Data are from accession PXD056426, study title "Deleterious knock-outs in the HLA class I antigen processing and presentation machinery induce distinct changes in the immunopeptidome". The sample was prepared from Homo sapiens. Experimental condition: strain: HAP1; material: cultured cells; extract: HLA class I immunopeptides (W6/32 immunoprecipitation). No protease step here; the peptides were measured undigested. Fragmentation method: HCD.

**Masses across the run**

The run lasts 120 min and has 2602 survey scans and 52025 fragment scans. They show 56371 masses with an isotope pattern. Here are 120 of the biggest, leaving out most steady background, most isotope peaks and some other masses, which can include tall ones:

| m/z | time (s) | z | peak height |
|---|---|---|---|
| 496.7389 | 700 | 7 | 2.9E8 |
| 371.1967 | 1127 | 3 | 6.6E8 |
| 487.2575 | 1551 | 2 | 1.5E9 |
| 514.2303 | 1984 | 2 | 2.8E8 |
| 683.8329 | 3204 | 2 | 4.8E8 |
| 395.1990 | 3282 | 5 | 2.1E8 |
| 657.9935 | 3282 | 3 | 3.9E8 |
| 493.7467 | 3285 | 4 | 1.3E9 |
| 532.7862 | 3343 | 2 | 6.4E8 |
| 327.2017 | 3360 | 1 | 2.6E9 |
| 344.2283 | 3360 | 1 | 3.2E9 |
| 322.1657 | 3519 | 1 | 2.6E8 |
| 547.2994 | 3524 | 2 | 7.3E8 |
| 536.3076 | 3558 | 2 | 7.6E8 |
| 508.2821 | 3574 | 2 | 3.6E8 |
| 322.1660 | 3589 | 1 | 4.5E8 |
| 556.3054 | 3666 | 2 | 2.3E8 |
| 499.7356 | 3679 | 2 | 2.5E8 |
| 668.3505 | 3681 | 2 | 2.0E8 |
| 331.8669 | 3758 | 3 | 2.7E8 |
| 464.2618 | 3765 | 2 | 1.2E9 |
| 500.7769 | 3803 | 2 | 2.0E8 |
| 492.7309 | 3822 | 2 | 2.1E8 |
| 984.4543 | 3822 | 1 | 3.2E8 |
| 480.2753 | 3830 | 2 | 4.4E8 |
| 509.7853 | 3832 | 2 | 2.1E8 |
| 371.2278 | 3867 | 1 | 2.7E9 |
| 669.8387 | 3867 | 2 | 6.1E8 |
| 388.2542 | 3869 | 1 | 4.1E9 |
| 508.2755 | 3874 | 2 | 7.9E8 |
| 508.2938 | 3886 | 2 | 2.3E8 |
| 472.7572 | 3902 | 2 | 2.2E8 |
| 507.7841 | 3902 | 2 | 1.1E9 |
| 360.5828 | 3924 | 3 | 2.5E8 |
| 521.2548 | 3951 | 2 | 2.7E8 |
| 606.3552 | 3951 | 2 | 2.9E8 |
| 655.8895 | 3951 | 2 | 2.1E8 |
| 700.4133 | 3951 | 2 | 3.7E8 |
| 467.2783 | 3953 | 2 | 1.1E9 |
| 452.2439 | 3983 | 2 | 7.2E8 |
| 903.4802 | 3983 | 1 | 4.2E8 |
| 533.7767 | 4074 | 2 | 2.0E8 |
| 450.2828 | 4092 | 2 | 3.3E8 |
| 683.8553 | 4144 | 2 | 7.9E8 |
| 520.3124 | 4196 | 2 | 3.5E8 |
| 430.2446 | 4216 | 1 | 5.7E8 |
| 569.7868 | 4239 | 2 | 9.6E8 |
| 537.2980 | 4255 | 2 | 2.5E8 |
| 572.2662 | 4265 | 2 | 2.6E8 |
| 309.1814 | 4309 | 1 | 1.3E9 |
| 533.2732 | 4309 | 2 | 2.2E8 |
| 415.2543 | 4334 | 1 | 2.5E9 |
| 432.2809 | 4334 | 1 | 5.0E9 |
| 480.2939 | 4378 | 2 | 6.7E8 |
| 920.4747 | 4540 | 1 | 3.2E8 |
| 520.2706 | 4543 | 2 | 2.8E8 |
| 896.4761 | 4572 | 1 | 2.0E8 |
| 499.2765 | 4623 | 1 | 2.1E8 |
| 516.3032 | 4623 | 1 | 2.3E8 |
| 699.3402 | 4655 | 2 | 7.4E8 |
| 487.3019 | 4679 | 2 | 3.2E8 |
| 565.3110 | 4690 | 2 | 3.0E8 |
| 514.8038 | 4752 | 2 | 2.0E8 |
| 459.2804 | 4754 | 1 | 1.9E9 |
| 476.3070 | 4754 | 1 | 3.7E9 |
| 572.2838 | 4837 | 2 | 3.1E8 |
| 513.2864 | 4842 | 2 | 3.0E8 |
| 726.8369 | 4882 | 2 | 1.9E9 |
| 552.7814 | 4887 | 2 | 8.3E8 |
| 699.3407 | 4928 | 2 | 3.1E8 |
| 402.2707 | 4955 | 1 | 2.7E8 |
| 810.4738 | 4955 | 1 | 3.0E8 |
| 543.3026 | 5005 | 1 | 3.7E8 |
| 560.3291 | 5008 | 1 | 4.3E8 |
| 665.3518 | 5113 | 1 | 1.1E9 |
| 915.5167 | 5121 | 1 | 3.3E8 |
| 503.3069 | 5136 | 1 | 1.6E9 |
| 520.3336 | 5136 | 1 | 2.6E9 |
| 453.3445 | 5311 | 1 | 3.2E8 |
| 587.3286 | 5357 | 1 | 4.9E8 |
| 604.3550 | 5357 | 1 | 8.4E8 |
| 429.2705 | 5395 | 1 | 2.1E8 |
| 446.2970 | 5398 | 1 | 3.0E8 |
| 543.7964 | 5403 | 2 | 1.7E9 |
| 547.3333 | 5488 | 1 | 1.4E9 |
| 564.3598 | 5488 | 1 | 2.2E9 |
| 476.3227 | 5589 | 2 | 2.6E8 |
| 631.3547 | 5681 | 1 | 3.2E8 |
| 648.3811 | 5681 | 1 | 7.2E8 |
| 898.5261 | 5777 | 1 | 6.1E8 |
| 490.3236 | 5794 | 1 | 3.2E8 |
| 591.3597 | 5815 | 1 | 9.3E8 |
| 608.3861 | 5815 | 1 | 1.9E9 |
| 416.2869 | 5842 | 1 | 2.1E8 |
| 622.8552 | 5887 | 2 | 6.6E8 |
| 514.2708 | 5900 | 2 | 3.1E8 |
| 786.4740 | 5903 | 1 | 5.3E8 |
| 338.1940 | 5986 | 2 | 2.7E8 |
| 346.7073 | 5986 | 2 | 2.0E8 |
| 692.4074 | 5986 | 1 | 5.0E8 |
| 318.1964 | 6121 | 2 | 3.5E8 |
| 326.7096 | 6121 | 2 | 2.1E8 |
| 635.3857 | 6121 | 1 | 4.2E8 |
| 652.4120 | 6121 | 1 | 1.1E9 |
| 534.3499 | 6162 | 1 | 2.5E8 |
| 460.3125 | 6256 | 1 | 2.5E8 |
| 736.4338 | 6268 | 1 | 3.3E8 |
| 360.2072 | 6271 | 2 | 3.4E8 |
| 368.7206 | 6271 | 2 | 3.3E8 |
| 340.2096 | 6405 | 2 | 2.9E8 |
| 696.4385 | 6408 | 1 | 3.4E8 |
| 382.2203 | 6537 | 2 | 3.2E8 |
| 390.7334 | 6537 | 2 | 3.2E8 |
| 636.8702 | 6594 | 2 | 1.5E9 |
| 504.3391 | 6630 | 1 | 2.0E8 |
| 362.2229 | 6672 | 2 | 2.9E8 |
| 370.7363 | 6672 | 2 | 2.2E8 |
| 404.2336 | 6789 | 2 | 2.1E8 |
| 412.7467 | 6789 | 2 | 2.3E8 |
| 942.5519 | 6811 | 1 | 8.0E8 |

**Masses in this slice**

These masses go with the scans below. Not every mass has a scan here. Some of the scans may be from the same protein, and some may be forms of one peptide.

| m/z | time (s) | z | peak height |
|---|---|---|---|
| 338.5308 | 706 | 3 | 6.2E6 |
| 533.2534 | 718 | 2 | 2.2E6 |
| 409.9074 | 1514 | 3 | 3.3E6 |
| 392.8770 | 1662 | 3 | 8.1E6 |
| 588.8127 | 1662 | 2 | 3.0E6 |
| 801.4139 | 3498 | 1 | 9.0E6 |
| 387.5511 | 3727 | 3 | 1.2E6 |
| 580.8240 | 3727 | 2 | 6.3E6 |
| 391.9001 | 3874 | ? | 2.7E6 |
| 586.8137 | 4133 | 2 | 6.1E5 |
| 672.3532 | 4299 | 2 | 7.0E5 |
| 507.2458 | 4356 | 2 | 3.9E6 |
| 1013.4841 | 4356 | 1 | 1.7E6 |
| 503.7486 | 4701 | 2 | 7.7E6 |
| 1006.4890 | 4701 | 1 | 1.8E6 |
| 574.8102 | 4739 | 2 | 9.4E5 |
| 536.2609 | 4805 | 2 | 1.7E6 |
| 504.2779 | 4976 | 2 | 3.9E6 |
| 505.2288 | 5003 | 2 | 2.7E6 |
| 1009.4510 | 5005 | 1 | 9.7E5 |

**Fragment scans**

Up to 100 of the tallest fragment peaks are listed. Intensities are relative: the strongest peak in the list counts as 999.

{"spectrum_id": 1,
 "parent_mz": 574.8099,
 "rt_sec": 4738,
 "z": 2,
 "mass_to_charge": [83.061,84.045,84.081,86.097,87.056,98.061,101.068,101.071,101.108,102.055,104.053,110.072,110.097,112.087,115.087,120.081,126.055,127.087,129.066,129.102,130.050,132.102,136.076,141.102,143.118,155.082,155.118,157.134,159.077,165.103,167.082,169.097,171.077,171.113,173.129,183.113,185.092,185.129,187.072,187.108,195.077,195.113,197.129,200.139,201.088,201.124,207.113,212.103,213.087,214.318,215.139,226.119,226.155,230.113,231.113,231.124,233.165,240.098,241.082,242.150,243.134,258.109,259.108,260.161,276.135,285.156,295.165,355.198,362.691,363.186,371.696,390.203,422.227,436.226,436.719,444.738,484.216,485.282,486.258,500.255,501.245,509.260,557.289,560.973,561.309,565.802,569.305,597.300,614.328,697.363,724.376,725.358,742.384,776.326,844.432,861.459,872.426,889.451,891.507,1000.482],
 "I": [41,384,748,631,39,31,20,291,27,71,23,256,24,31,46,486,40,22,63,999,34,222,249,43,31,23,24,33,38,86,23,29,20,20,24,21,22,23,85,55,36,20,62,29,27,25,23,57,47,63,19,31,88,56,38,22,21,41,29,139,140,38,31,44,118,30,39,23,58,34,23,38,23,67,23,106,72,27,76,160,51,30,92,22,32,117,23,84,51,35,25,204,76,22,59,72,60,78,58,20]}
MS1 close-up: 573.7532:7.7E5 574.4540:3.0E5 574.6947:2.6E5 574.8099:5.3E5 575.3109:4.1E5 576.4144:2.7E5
Fragment matches: imm(E-H2O) 84.045, imm(L/I) 86.097, a_1 101.071, imm(E) 102.055, imm(R-NH3) 112.087, imm(F) 120.081, y_1 132.102, a_2 230.113, b_2-H2O 240.098, b_2-NH3 241.082, y_2-H2O 242.150, y_2-NH3 243.134, b_2 258.109, y_2 260.161, b_6-H2O++ 362.691, b_6-NH3++ 363.186, b_6++ 371.696, y_3-NH3 390.203, b_7-H2O++ 436.226, b_7-NH3++ 436.719, b_4-NH3 484.216, int SRIQ 485.282, b_8-H2O++ 500.255, b_4 501.245, b_8++ 509.260, precursor-H2O++ 565.802, b_5-NH3 597.300, b_5 614.328, b_6-H2O 724.376, b_6-NH3 725.358, b_6 742.384, a_7 861.459, b_7-NH3 872.426, b_7 889.451, y_7 891.507, b_8-NH3 1000.482
Best hit: QESRIQFQL 99%
Protein: Kelch-like protein 26 (KLHL26, Q53HC5)

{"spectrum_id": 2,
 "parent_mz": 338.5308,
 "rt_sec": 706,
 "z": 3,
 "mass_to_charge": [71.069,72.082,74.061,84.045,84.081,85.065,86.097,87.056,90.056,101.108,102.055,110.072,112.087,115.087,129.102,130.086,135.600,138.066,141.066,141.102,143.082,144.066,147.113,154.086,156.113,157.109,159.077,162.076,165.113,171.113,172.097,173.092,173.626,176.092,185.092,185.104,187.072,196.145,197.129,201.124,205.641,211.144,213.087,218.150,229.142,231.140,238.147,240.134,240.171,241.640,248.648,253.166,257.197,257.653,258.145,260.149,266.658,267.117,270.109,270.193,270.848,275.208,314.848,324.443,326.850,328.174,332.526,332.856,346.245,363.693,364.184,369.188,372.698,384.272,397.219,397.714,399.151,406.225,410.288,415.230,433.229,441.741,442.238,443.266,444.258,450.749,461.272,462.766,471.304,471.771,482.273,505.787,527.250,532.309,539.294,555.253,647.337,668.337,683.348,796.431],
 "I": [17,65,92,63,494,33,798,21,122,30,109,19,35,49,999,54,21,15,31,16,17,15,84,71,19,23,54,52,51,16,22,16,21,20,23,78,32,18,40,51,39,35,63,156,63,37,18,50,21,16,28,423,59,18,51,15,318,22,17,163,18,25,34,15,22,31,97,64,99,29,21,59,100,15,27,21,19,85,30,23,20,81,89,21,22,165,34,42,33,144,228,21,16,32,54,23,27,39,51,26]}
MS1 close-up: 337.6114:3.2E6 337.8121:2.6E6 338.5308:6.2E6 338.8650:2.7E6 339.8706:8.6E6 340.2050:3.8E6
Fragment matches: imm(E-H2O) 84.045, imm(K-NH3) 84.081, imm(L/I) 86.097, y_1 90.056, imm(K) 101.108, imm(E) 102.055, imm(R-NH3) 112.087, b_2++ 135.600, int GE-CO 159.077, y_3-NH3++ 165.113, y_3++ 173.626, int PD-CO 185.092, int GE 187.072, y_2-NH3 201.124, int PD 213.087, y_2 218.150, y_4-H2O++ 229.142, y_4++ 238.147, b_4++ 241.640, b_2-NH3 253.166, int KK 257.197, y_5-H2O++ 257.653, y_5-NH3++ 258.145, y_5++ 266.658, int PDG 270.109, b_2 270.193, precursor-H2O+++ 332.526, precursor-NH3+++ 332.856, y_3 346.245, y_7-H2O++ 363.693, y_7-NH3++ 364.184, int RPD 369.188, y_7++ 372.698, int PDGE 399.151, y_8-H2O++ 441.741, y_8-NH3++ 442.238, y_8++ 450.749, b_8++ 462.766, b_4 482.273, int PDGEK 527.250, y_5 532.309, b_5 539.294, y_6 647.337, b_6 668.337, b_7 796.431
Best hit: IRPDGEKKA 99%
Protein: Large ribosomal subunit protein uL23 (RPL23A, P62750)

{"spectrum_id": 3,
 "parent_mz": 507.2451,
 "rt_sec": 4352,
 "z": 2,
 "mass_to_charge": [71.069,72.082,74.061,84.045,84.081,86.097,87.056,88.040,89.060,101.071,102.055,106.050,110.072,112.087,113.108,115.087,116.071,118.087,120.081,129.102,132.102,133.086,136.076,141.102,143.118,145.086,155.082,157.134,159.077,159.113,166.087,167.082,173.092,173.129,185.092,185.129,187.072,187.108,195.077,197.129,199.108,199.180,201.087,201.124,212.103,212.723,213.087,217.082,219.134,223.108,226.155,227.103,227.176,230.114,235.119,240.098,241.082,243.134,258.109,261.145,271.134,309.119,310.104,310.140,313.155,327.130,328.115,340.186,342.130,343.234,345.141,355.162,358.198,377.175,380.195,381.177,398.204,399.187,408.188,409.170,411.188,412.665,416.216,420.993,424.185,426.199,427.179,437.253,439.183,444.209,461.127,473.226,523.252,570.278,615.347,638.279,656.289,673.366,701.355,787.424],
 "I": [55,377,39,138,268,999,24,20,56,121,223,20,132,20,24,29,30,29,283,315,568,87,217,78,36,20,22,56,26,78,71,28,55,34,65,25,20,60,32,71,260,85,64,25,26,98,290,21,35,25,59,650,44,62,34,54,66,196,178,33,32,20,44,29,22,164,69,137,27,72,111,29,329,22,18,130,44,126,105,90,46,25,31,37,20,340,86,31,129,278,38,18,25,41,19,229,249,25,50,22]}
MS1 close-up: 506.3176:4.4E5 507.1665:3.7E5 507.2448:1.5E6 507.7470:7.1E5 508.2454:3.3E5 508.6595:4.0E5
Fragment matches: imm(V) 72.082, imm(E-H2O) 84.045, imm(L/I) 86.097, imm(D) 88.040, a_1 101.071, imm(E) 102.055, y_1 132.102, int SV-CO 159.113, int PD-CO 185.092, int SV 187.108, int VP 197.129, int PE-CO 199.108, int PD 213.087, int ES 217.082, int PE 227.103, a_2 230.114, b_2-H2O 240.098, b_2-NH3 241.082, y_2-H2O 243.134, b_2 258.109, y_2 261.145, int PDP 310.140, b_3-H2O 327.130, b_3-NH3 328.115, y_3-H2O 340.186, int DPE 342.130, b_3 345.141, y_3 358.198, int SVPD 399.187, a_4 416.216, b_4-H2O 426.199, b_4-NH3 427.179, int PDPE 439.183, b_4 444.209, y_4 473.226, b_5-H2O 523.252, y_5 570.278, b_6-H2O 638.279, b_6 656.289
Best hit: QESVPDPEL 99%
Protein: Ubiquitin-like protein 7 (UBL7, Q96S82)

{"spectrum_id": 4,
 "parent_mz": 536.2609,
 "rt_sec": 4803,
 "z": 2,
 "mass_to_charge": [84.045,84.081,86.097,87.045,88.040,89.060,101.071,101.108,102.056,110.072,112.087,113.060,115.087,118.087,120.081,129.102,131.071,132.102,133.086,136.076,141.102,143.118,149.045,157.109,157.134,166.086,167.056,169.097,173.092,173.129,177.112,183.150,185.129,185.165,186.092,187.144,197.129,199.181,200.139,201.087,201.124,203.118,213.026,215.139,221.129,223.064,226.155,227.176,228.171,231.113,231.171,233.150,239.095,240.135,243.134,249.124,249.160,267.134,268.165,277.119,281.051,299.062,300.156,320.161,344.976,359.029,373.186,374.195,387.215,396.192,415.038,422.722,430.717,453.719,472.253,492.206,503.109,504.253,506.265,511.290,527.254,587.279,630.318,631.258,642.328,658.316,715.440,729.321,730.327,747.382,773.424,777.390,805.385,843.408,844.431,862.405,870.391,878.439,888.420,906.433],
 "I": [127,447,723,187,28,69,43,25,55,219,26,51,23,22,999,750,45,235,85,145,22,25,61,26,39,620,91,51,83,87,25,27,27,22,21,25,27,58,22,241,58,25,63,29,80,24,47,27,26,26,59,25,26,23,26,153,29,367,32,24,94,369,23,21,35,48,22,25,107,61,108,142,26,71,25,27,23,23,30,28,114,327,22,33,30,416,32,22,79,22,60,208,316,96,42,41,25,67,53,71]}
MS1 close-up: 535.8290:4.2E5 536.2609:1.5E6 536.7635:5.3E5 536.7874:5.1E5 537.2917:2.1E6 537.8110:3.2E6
Fragment matches: imm(E-H2O) 84.045, imm(D) 88.040, imm(E) 102.056, imm(R-NH3) 112.087, imm(F) 120.081, y_1 166.086, y_2-H2O 249.124, y_2 267.134, int AFT 320.161, b_3 373.186, y_3-H2O 396.192, b_8++ 453.719, b_4 472.253, precursor-H2O++ 527.254, b_5 587.279, a_6 630.318, b_6 658.316, a_7 777.390, b_7 805.385, a_8 878.439, b_8-H2O 888.420, b_8 906.433
Best hit: RESVDAFTF 99%
Protein: Kelch-like protein 26 (KLHL26, Q53HC5)

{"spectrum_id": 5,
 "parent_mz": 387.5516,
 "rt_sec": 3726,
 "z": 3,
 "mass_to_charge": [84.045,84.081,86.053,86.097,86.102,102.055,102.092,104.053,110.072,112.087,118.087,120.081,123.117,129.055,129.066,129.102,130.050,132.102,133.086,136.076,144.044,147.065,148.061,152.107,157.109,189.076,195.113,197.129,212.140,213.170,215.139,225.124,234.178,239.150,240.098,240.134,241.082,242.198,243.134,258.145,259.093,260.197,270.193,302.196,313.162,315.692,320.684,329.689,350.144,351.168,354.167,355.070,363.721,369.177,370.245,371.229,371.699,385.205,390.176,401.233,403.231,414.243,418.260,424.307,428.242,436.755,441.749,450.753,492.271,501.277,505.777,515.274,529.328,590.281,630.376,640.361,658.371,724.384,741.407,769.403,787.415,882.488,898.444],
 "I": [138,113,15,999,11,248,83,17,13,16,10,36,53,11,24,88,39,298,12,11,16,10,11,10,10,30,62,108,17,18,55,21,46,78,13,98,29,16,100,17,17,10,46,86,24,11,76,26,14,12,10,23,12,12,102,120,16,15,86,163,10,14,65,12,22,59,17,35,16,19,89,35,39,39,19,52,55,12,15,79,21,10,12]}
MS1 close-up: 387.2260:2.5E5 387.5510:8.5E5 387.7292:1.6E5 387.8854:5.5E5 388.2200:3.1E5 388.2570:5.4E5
Fragment matches: imm(E-H2O) 84.045, imm(K-NH3) 84.081, imm(L/I) 86.097, imm(E) 102.055, imm(M) 104.053, imm(R-NH3) 112.087, y_1 132.102, int KE-H2O 240.134, int EE-H2O 241.082, a_2 242.198, y_2-H2O 243.134, int KE 258.145, int EE 259.093, b_2 270.193, b_5-H2O++ 320.684, b_5++ 329.689, int KEL 371.229, y_6-H2O++ 371.699, b_3 401.233, b_7-H2O++ 441.749, b_7++ 450.753, b_8++ 515.274, b_4 529.328, a_5 630.376, b_5-H2O 640.361, b_5 658.371, b_7-H2O 882.488
Best hit: RLMKELEEI 98%
Protein: Ubiquitin-conjugating enzyme E2 L3 (UBE2L3, P68036) (or a close relative)

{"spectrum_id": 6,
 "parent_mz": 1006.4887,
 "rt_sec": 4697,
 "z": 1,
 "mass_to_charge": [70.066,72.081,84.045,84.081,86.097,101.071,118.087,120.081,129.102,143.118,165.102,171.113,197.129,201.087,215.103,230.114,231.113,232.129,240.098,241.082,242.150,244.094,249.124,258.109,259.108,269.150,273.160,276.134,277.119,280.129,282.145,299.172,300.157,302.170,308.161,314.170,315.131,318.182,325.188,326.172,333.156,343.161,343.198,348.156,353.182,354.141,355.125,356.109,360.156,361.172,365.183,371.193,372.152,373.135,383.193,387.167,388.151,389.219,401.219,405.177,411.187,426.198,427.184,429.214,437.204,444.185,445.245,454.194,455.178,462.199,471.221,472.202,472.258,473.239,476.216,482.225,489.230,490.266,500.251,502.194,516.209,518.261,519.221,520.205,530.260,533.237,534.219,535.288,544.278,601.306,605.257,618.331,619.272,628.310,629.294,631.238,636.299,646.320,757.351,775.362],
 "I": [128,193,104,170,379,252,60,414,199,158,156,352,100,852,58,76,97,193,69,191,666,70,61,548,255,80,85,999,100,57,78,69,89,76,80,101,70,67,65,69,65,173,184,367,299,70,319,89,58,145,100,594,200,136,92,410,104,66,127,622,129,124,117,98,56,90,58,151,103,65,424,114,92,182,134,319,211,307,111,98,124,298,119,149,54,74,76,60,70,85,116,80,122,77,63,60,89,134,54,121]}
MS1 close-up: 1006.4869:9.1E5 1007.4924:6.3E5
Fragment matches: imm(V) 72.081, imm(E-H2O) 84.045, imm(L/I) 86.097, imm(Q) 101.071, y_1 118.087, imm(F) 120.081, a_2 143.118, b_2 171.113, y_2 232.129, b_3 242.150, int LAE 314.170, y_3-H2O 343.161, a_4 343.198, int AEF 348.156, b_4-H2O 353.182, int QEN-H2O 354.141, y_3 361.172, b_4 371.193, int QEN 372.152, int EFQ-H2O 387.167, int EFQ 405.177, y_4-H2O 471.221, y_4-NH3 472.202, int AEFQ 476.216, y_4 489.230, a_5 490.266, b_5-H2O 500.251, b_5 518.261, int FQEN 519.221, int EFQE 534.219, y_5-NH3 619.272, b_6-H2O 628.310, b_6-NH3 629.294, y_5 636.299, b_6 646.320, b_7-H2O 757.351, b_7 775.362
Best hit: GLAEFQENV 99%
Protein: Kinetochore protein Spc25 (SPC25, Q9HBM1)

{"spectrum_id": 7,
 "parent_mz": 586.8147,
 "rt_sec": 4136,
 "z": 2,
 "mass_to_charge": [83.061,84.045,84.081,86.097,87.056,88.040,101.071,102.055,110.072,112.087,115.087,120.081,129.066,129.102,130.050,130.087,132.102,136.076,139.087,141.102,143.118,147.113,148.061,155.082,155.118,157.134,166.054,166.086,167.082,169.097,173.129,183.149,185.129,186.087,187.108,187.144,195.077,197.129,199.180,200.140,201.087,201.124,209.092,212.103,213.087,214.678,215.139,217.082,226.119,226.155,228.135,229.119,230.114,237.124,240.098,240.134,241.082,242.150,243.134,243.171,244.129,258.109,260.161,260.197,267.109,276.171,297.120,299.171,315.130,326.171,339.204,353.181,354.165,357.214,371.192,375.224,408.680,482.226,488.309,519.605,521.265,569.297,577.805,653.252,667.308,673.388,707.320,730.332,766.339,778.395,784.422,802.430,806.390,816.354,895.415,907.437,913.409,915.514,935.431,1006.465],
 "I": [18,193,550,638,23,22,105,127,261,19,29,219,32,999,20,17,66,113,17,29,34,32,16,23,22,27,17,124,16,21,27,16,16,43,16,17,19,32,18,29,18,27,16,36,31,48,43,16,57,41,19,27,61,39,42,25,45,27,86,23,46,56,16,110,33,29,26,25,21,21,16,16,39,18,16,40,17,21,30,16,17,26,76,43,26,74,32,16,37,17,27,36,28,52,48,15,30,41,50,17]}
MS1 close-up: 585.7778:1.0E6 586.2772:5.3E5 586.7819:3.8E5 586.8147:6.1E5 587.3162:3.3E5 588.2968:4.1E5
Fragment matches: imm(E-H2O) 84.045, imm(K-NH3) 84.081, imm(L/I) 86.097, imm(D) 88.040, a_1 101.071, imm(E) 102.055, y_1 132.102, a_2 230.114, b_2-H2O 240.098, b_2-NH3 241.082, y_2-NH3 243.171, b_2 258.109, y_2 260.197, int EGQ-H2O 297.120, int GQL 299.171, int EGQ 315.130, b_3-H2O 353.181, b_3-NH3 354.165, y_3-H2O 357.214, b_3 371.192, y_3 375.224, b_4-H2O 482.226, y_4 488.309, b_9++ 521.265, precursor-H2O++ 577.805, b_6-H2O 667.308, y_6 673.388, y_7-H2O 784.422, y_7 802.430, b_8-H2O 895.415, y_8 915.514
Best hit: QELEGQLDKL 99%
Protein: Centromere protein F (CENPF, P49454)

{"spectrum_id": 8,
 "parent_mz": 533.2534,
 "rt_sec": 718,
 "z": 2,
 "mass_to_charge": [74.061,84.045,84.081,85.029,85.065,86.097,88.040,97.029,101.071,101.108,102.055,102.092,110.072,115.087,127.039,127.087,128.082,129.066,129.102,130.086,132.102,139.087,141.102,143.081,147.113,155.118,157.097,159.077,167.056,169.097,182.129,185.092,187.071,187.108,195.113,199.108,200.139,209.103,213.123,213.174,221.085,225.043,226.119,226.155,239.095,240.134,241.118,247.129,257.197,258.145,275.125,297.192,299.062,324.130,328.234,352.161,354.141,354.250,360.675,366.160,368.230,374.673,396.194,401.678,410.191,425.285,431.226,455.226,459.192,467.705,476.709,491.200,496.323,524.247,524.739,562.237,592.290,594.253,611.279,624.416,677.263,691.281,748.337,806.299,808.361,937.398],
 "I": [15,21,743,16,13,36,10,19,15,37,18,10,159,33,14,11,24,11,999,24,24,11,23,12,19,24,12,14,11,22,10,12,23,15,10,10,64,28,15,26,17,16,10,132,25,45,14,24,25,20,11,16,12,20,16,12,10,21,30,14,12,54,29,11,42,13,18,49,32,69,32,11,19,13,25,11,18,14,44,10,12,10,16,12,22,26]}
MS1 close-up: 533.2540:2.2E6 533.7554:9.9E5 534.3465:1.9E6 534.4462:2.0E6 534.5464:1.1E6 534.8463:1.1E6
Fragment matches: imm(E-H2O) 84.045, imm(K-NH3) 84.081, imm(L/I) 86.097, imm(D) 88.040, a_1 101.108, imm(E) 102.055, imm(H) 110.072, y_1 132.102, b_2-H2O 240.134, b_2-NH3 241.118, y_2 247.129, b_2 258.145, int HAD 324.130, y_6-H2O++ 352.161, int SEH 354.141, b_6-NH3++ 366.160, b_6++ 374.673, b_7-NH3++ 401.678, b_7++ 410.191, y_4 455.226, b_8-NH3++ 459.192, b_8++ 467.705, int SEHH 491.200, precursor-H2O++ 524.247, precursor-NH3++ 524.739, y_5 592.290, b_5-NH3 594.253, b_5 611.279, b_6 748.337, y_7 808.361, y_8 937.398
Best hit: KESEHHADL 99%
Protein: Centromere protein F (CENPF, P49454)

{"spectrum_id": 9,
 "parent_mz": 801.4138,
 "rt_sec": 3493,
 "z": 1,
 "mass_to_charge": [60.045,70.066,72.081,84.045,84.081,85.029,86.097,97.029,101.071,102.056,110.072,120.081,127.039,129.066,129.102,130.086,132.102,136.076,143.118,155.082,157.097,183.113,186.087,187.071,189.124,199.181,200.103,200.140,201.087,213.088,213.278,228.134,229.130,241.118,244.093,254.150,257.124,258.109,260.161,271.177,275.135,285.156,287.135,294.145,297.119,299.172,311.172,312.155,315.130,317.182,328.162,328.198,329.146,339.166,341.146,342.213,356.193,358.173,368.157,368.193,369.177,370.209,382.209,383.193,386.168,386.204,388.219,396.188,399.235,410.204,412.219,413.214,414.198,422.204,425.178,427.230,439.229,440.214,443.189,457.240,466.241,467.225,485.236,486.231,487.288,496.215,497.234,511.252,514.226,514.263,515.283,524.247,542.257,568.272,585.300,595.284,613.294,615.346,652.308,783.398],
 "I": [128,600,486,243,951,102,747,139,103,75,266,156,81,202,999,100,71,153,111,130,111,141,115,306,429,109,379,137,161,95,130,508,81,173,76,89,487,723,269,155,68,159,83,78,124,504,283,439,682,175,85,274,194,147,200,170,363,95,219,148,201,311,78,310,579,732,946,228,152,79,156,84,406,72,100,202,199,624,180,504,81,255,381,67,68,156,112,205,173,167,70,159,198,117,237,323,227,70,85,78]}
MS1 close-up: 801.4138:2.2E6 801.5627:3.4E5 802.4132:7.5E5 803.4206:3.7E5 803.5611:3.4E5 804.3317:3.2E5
Fragment matches: imm(V) 72.081, imm(E-H2O) 84.045, imm(L/I) 86.097, imm(E) 102.056, y_1 132.102, int GAG 186.087, b_2 187.071, y_2 189.124, int AGA 200.103, int AGV 228.134, int AGAG 257.124, b_3 258.109, y_3 260.161, int GVAG 285.156, a_4 287.135, y_4-H2O 299.172, b_4 315.130, y_4 317.182, a_5 386.204, y_5 388.219, b_5-H2O 396.188, b_5 414.198, a_6 457.240, b_6-H2O 467.225, b_6 485.236, y_6 487.288, a_7 514.263, b_7-H2O 524.247, b_7 542.257, a_8 585.300, b_8-H2O 595.284, b_8 613.294, y_8 615.346, b_9-H2O 652.308, precursor-H2O 783.398
Best hit: GEAGVAGAGL 99%
Protein: Taurine up-regulated 1 protein (TUG1, A0A6I8PU40)

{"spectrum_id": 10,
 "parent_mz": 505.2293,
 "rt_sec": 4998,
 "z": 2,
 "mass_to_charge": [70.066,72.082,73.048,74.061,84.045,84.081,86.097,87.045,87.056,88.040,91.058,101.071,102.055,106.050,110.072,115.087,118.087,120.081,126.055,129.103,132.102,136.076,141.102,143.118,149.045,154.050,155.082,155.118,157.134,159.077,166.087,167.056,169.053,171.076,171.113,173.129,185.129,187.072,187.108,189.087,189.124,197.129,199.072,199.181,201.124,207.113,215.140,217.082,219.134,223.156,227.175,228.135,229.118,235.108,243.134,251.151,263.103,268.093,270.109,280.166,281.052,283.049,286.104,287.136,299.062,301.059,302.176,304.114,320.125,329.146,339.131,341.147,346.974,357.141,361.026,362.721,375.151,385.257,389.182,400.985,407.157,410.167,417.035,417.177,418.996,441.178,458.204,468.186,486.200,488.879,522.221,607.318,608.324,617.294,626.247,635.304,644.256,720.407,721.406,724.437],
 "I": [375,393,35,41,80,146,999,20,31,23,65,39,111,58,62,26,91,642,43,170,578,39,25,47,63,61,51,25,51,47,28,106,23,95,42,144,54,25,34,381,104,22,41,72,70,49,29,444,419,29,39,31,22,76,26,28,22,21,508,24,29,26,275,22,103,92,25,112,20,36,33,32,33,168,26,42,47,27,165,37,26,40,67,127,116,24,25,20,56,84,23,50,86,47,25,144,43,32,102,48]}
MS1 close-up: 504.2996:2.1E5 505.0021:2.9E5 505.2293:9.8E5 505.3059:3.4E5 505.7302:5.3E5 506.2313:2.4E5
Fragment matches: imm(P) 70.066, imm(E-H2O) 84.045, imm(L/I) 86.097, imm(D) 88.040, imm(E) 102.055, imm(F) 120.081, y_1 132.102, int PG 155.082, int SA 159.077, a_2 189.087, b_2-H2O 199.072, y_2-H2O 201.124, int FS-CO 207.113, b_2 217.082, y_2 219.134, int FS 235.108, int DF 263.103, int PGD 270.109, b_3-H2O 286.104, b_3 304.114, int GDF 320.125, int APGD 341.147, b_4-H2O 357.141, b_4 375.151, int GDFS 407.157, int PGDF 417.177, y_6-H2O 617.294, b_7-H2O 626.247, y_6 635.304, b_7 644.256
Best hit: SESAPGDFSL 99%
Protein: Growth factor receptor-bound protein 2 (GRB2, P62993)

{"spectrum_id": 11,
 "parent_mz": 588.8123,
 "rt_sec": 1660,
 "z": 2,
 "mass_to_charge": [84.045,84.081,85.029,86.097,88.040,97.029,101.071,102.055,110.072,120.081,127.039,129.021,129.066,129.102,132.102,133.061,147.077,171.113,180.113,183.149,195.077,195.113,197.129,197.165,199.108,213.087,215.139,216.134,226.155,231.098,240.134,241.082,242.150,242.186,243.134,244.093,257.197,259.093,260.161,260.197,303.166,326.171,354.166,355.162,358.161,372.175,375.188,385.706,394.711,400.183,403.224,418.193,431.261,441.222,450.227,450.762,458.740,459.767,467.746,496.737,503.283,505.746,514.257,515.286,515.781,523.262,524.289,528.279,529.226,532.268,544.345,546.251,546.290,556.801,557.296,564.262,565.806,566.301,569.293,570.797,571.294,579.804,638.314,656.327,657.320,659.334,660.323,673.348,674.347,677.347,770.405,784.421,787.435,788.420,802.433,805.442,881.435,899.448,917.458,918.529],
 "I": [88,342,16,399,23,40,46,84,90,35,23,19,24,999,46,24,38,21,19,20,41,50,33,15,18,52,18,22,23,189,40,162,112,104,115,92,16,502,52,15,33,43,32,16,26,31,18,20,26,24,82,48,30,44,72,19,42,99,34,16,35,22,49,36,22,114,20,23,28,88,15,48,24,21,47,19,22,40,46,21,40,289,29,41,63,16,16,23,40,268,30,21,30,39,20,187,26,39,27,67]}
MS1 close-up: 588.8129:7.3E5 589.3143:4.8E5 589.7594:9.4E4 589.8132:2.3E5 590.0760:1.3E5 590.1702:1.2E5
Fragment matches: imm(E-H2O) 84.045, imm(K-NH3) 84.081, imm(L/I) 86.097, imm(D) 88.040, imm(Q) 101.071, a_1 102.055, y_1 132.102, int KS 216.134, a_2 231.098, b_2-H2O 241.082, y_2-H2O 242.150, int IK 242.186, y_2-NH3 243.134, int DQ 244.093, b_2 259.093, y_2 260.161, int KSS 303.166, b_3-H2O 354.166, y_3-NH3 358.161, b_3 372.175, y_3 375.188, y_7-NH3++ 394.711, y_7++ 403.224, int SSKD 418.193, int KSSK 431.261, b_8-H2O++ 450.227, y_8-H2O++ 450.762, y_8++ 459.767, y_4 503.283, b_9-H2O++ 514.257, y_9-H2O++ 515.286, b_9++ 523.262, y_9++ 524.289, b_5-H2O 569.293, precursor-H2O++ 579.804, b_6-H2O 656.327, y_6-H2O 659.334, y_6-NH3 660.323, y_6 677.347, b_7-H2O 784.421, y_7-H2O 787.435, y_7-NH3 788.420, b_7 802.433, y_7 805.442, b_8-H2O 899.448, b_8 917.458, y_8 918.529
Best hit: EEIKSSKDQL 99%
Protein: Centromere protein F (CENPF, P49454)

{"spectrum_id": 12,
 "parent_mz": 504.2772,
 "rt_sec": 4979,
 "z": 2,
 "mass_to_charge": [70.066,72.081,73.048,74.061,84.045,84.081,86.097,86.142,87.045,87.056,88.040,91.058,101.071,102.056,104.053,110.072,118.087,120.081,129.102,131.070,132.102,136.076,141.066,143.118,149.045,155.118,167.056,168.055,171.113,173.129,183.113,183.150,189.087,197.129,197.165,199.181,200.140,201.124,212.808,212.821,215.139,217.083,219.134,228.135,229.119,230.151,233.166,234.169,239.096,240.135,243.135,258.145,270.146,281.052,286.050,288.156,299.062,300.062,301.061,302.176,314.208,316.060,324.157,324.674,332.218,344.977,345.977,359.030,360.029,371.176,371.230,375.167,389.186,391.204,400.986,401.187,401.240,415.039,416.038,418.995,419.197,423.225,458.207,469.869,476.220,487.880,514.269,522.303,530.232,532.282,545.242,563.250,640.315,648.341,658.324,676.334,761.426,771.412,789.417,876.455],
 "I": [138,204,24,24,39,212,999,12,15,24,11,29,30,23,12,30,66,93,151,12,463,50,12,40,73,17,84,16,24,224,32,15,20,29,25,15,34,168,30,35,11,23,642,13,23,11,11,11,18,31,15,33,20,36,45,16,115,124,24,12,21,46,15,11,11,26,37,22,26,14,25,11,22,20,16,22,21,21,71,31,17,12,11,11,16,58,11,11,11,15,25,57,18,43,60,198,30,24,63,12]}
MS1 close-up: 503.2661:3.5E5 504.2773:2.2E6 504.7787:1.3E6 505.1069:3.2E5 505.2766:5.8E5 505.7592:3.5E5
Fragment matches: imm(E-H2O) 84.045, imm(K-NH3) 84.081, imm(L/I) 86.097, imm(E) 102.056, imm(M) 104.053, y_1 132.102, y_2-H2O 201.124, y_2 219.134, a_2 230.151, b_2-H2O 240.135, b_2 258.145, int SSI-H2O 270.146, int SSI 288.156, y_3-H2O 314.208, y_3 332.218, b_3-H2O 371.176, b_3 389.186, int SSII 401.240, int MSSI 419.197, b_4-H2O 458.207, b_4 476.220, b_5-H2O 545.242, b_5 563.250, a_6 648.341, b_6-H2O 658.324, b_6 676.334, a_7 761.426, b_7-H2O 771.412, b_7 789.417, b_8 876.455
Best hit: KEMSSIISL 99%
Protein: Centromere protein F (CENPF, P49454)

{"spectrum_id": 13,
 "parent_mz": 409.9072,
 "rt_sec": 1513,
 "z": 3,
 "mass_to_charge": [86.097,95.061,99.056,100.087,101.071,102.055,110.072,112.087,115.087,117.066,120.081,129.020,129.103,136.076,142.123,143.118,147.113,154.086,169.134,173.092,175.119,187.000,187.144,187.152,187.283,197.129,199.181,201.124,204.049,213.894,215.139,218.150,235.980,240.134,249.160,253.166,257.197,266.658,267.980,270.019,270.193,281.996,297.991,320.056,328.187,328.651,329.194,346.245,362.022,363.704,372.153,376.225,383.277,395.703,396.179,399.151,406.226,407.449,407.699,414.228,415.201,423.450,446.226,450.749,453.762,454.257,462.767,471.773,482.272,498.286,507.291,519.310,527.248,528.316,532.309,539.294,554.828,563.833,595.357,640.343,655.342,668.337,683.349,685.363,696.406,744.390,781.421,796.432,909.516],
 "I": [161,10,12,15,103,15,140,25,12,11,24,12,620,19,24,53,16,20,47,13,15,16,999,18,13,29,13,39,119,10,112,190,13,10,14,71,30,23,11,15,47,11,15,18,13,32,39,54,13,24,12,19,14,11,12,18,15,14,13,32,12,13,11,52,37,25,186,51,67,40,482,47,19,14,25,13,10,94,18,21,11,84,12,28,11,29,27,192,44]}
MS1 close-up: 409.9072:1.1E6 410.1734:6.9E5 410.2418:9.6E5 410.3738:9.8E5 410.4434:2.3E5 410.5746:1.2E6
Compared with scan 2, this peptide measures about 214.13 Da heavier. Shared peaks include that scan's y_2, y_3, y_5, y_5++ and y_8++. Moved by the same mass: that scan's b_4 to 696.406 (b_6 here).
Fragment matches: imm(L/I) 86.097, imm(E) 102.055, imm(R-NH3) 112.087, a_2 187.144, b_2-H2O 197.129, y_2-NH3 201.124, b_2 215.139, y_2 218.150, int KK 257.197, y_5++ 266.658, int IR 270.193, y_3 346.245, y_10+++ 376.225, int LIR 383.277, int PDGE 399.151, y_8++ 450.749, int IRPD 482.272, y_9-H2O++ 498.286, y_9++ 507.291, int PDGEK 527.248, y_5 532.309, y_10-H2O++ 554.828, y_10++ 563.833, int PDGEKK 655.342, b_6 696.406, y_7 744.390
Best hit: TLIRPDGEKKA 99%
Protein: Large ribosomal subunit protein uL23 (RPL23A, P62750)

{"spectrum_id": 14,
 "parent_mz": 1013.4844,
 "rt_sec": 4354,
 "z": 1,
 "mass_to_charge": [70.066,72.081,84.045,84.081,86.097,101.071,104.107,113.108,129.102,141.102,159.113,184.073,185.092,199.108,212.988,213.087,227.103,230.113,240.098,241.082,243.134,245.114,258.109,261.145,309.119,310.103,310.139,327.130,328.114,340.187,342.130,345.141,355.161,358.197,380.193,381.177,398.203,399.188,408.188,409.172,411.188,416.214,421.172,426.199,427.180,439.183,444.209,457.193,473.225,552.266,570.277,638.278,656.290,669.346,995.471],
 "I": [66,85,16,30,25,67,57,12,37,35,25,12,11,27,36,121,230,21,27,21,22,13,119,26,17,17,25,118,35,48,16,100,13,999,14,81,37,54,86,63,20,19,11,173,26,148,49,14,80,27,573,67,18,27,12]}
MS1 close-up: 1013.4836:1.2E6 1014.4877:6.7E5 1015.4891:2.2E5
The same neutral mass as scan 3, in a different charge state and at about the same time. Recurring here: scan 3's b_2, b_3, b_4, b_6, y_2, y_3, y_4 and y_5.
Fragment matches: imm(P) 70.066, imm(V) 72.081, imm(E-H2O) 84.045, imm(L/I) 86.097, a_1 101.071, int PD-CO 185.092, int PE-CO 199.108, int PD 213.087, int PE 227.103, a_2 230.113, y_2-H2O 243.134, b_2 258.109, y_2 261.145, int PDP 310.139, y_3-H2O 340.187, int DPE 342.130, b_3 345.141, y_3 358.197, int SVPD 399.188, a_4 416.214, b_4-H2O 426.199, b_4-NH3 427.180, int PDPE 439.183, b_4 444.209, y_4 473.225, y_5-H2O 552.266, y_5 570.277, b_6-H2O 638.278, b_6 656.290, y_6 669.346, precursor-H2O 995.471
Best hit: QESVPDPEL 99%
Protein: Ubiquitin-like protein 7 (UBL7, Q96S82)

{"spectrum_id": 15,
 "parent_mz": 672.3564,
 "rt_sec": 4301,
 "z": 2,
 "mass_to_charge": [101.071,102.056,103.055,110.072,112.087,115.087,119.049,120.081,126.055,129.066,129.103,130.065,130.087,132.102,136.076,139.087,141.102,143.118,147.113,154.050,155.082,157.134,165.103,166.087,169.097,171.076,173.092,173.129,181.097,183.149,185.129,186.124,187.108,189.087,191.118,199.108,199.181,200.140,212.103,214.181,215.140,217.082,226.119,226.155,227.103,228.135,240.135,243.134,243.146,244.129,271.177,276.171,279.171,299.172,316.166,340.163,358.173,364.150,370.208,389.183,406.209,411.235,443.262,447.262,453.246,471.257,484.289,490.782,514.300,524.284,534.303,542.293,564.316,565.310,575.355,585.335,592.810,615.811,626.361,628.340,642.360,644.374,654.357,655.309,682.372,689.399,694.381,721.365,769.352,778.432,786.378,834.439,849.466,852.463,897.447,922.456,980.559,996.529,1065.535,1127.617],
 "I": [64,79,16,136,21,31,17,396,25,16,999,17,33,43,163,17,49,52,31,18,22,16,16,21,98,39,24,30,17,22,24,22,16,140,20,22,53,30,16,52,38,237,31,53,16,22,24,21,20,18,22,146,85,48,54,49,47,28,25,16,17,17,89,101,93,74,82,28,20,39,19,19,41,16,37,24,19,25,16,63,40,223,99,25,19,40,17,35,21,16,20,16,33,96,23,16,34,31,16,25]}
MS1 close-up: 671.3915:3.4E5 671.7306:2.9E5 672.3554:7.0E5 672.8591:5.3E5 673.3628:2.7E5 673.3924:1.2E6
Fragment matches: imm(E) 102.056, imm(F) 120.081, y_1 132.102, imm(Y) 136.076, a_2 189.087, b_2 217.082, y_2 279.171, int PAF 316.166, b_3 364.150, int KYN 406.209, int NKPA 411.235, y_4 447.262, y_8++ 490.782, int KYNK 534.303, y_9++ 564.316, y_5 575.355, b_5 655.309, y_6 689.399, b_6 769.352, y_7 852.463, b_7 897.447, y_8 980.559, b_9 1065.535, y_9 1127.617
Best hit: SEFKYNKPAFL 99%
Protein: Ubiquitin-conjugating enzyme E2 T (UBE2T, Q9NPD8)

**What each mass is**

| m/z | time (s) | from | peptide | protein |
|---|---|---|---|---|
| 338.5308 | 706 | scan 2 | IRPDGEKKA | RPL23A |
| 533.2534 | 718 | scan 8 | KESEHHADL | CENPF |
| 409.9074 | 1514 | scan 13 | TLIRPDGEKKA | RPL23A |
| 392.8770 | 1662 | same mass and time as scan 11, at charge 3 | EEIKSSKDQL | CENPF |
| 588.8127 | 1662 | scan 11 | EEIKSSKDQL | CENPF |
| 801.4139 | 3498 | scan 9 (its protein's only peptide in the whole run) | GEAGVAGAGL | TUG1 (rests on one peptide) |
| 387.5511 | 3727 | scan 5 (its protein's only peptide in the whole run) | RLMKELEEI | UBE2L3 (or a close relative) (rests on one peptide) |
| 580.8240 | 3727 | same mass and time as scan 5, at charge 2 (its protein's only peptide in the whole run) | RLMKELEEI | UBE2L3 (or a close relative) (rests on one peptide) |
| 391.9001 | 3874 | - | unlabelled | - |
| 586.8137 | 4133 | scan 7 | QELEGQLDKL | CENPF |
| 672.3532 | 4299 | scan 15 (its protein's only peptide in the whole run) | SEFKYNKPAFL | UBE2T (rests on one peptide) |
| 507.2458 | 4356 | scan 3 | QESVPDPEL | UBL7 |
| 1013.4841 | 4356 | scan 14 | QESVPDPEL | UBL7 |
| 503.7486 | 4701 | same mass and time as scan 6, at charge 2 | GLAEFQENV | SPC25 |
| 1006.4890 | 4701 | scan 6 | GLAEFQENV | SPC25 |
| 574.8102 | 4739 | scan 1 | QESRIQFQL | KLHL26 |
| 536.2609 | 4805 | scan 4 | RESVDAFTF | KLHL26 |
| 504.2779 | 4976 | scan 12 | KEMSSIISL | CENPF |
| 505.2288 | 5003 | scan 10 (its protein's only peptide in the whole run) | SESAPGDFSL | GRB2 (rests on one peptide) |
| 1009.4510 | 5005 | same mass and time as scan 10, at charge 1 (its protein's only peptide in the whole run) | SESAPGDFSL | GRB2 (rests on one peptide) |

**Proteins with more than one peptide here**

- Scans 1 and 4: 2 peptides of Kelch-like protein 26 (KLHL26, Q53HC5). These scans cover residues 181-189 and 400-408 of its 615 residues.
- Scans 2 and 13: 2 peptides of Large ribosomal subunit protein uL23 (RPL23A, P62750). These scans cover residues 126-136 of its 156 residues.
- Scans 7, 8, 11 and 12: 4 peptides of Centromere protein F (CENPF, P49454). These scans cover residues 21-30, 956-964, 2325-2333 and 2655-2664 of its 3114 residues.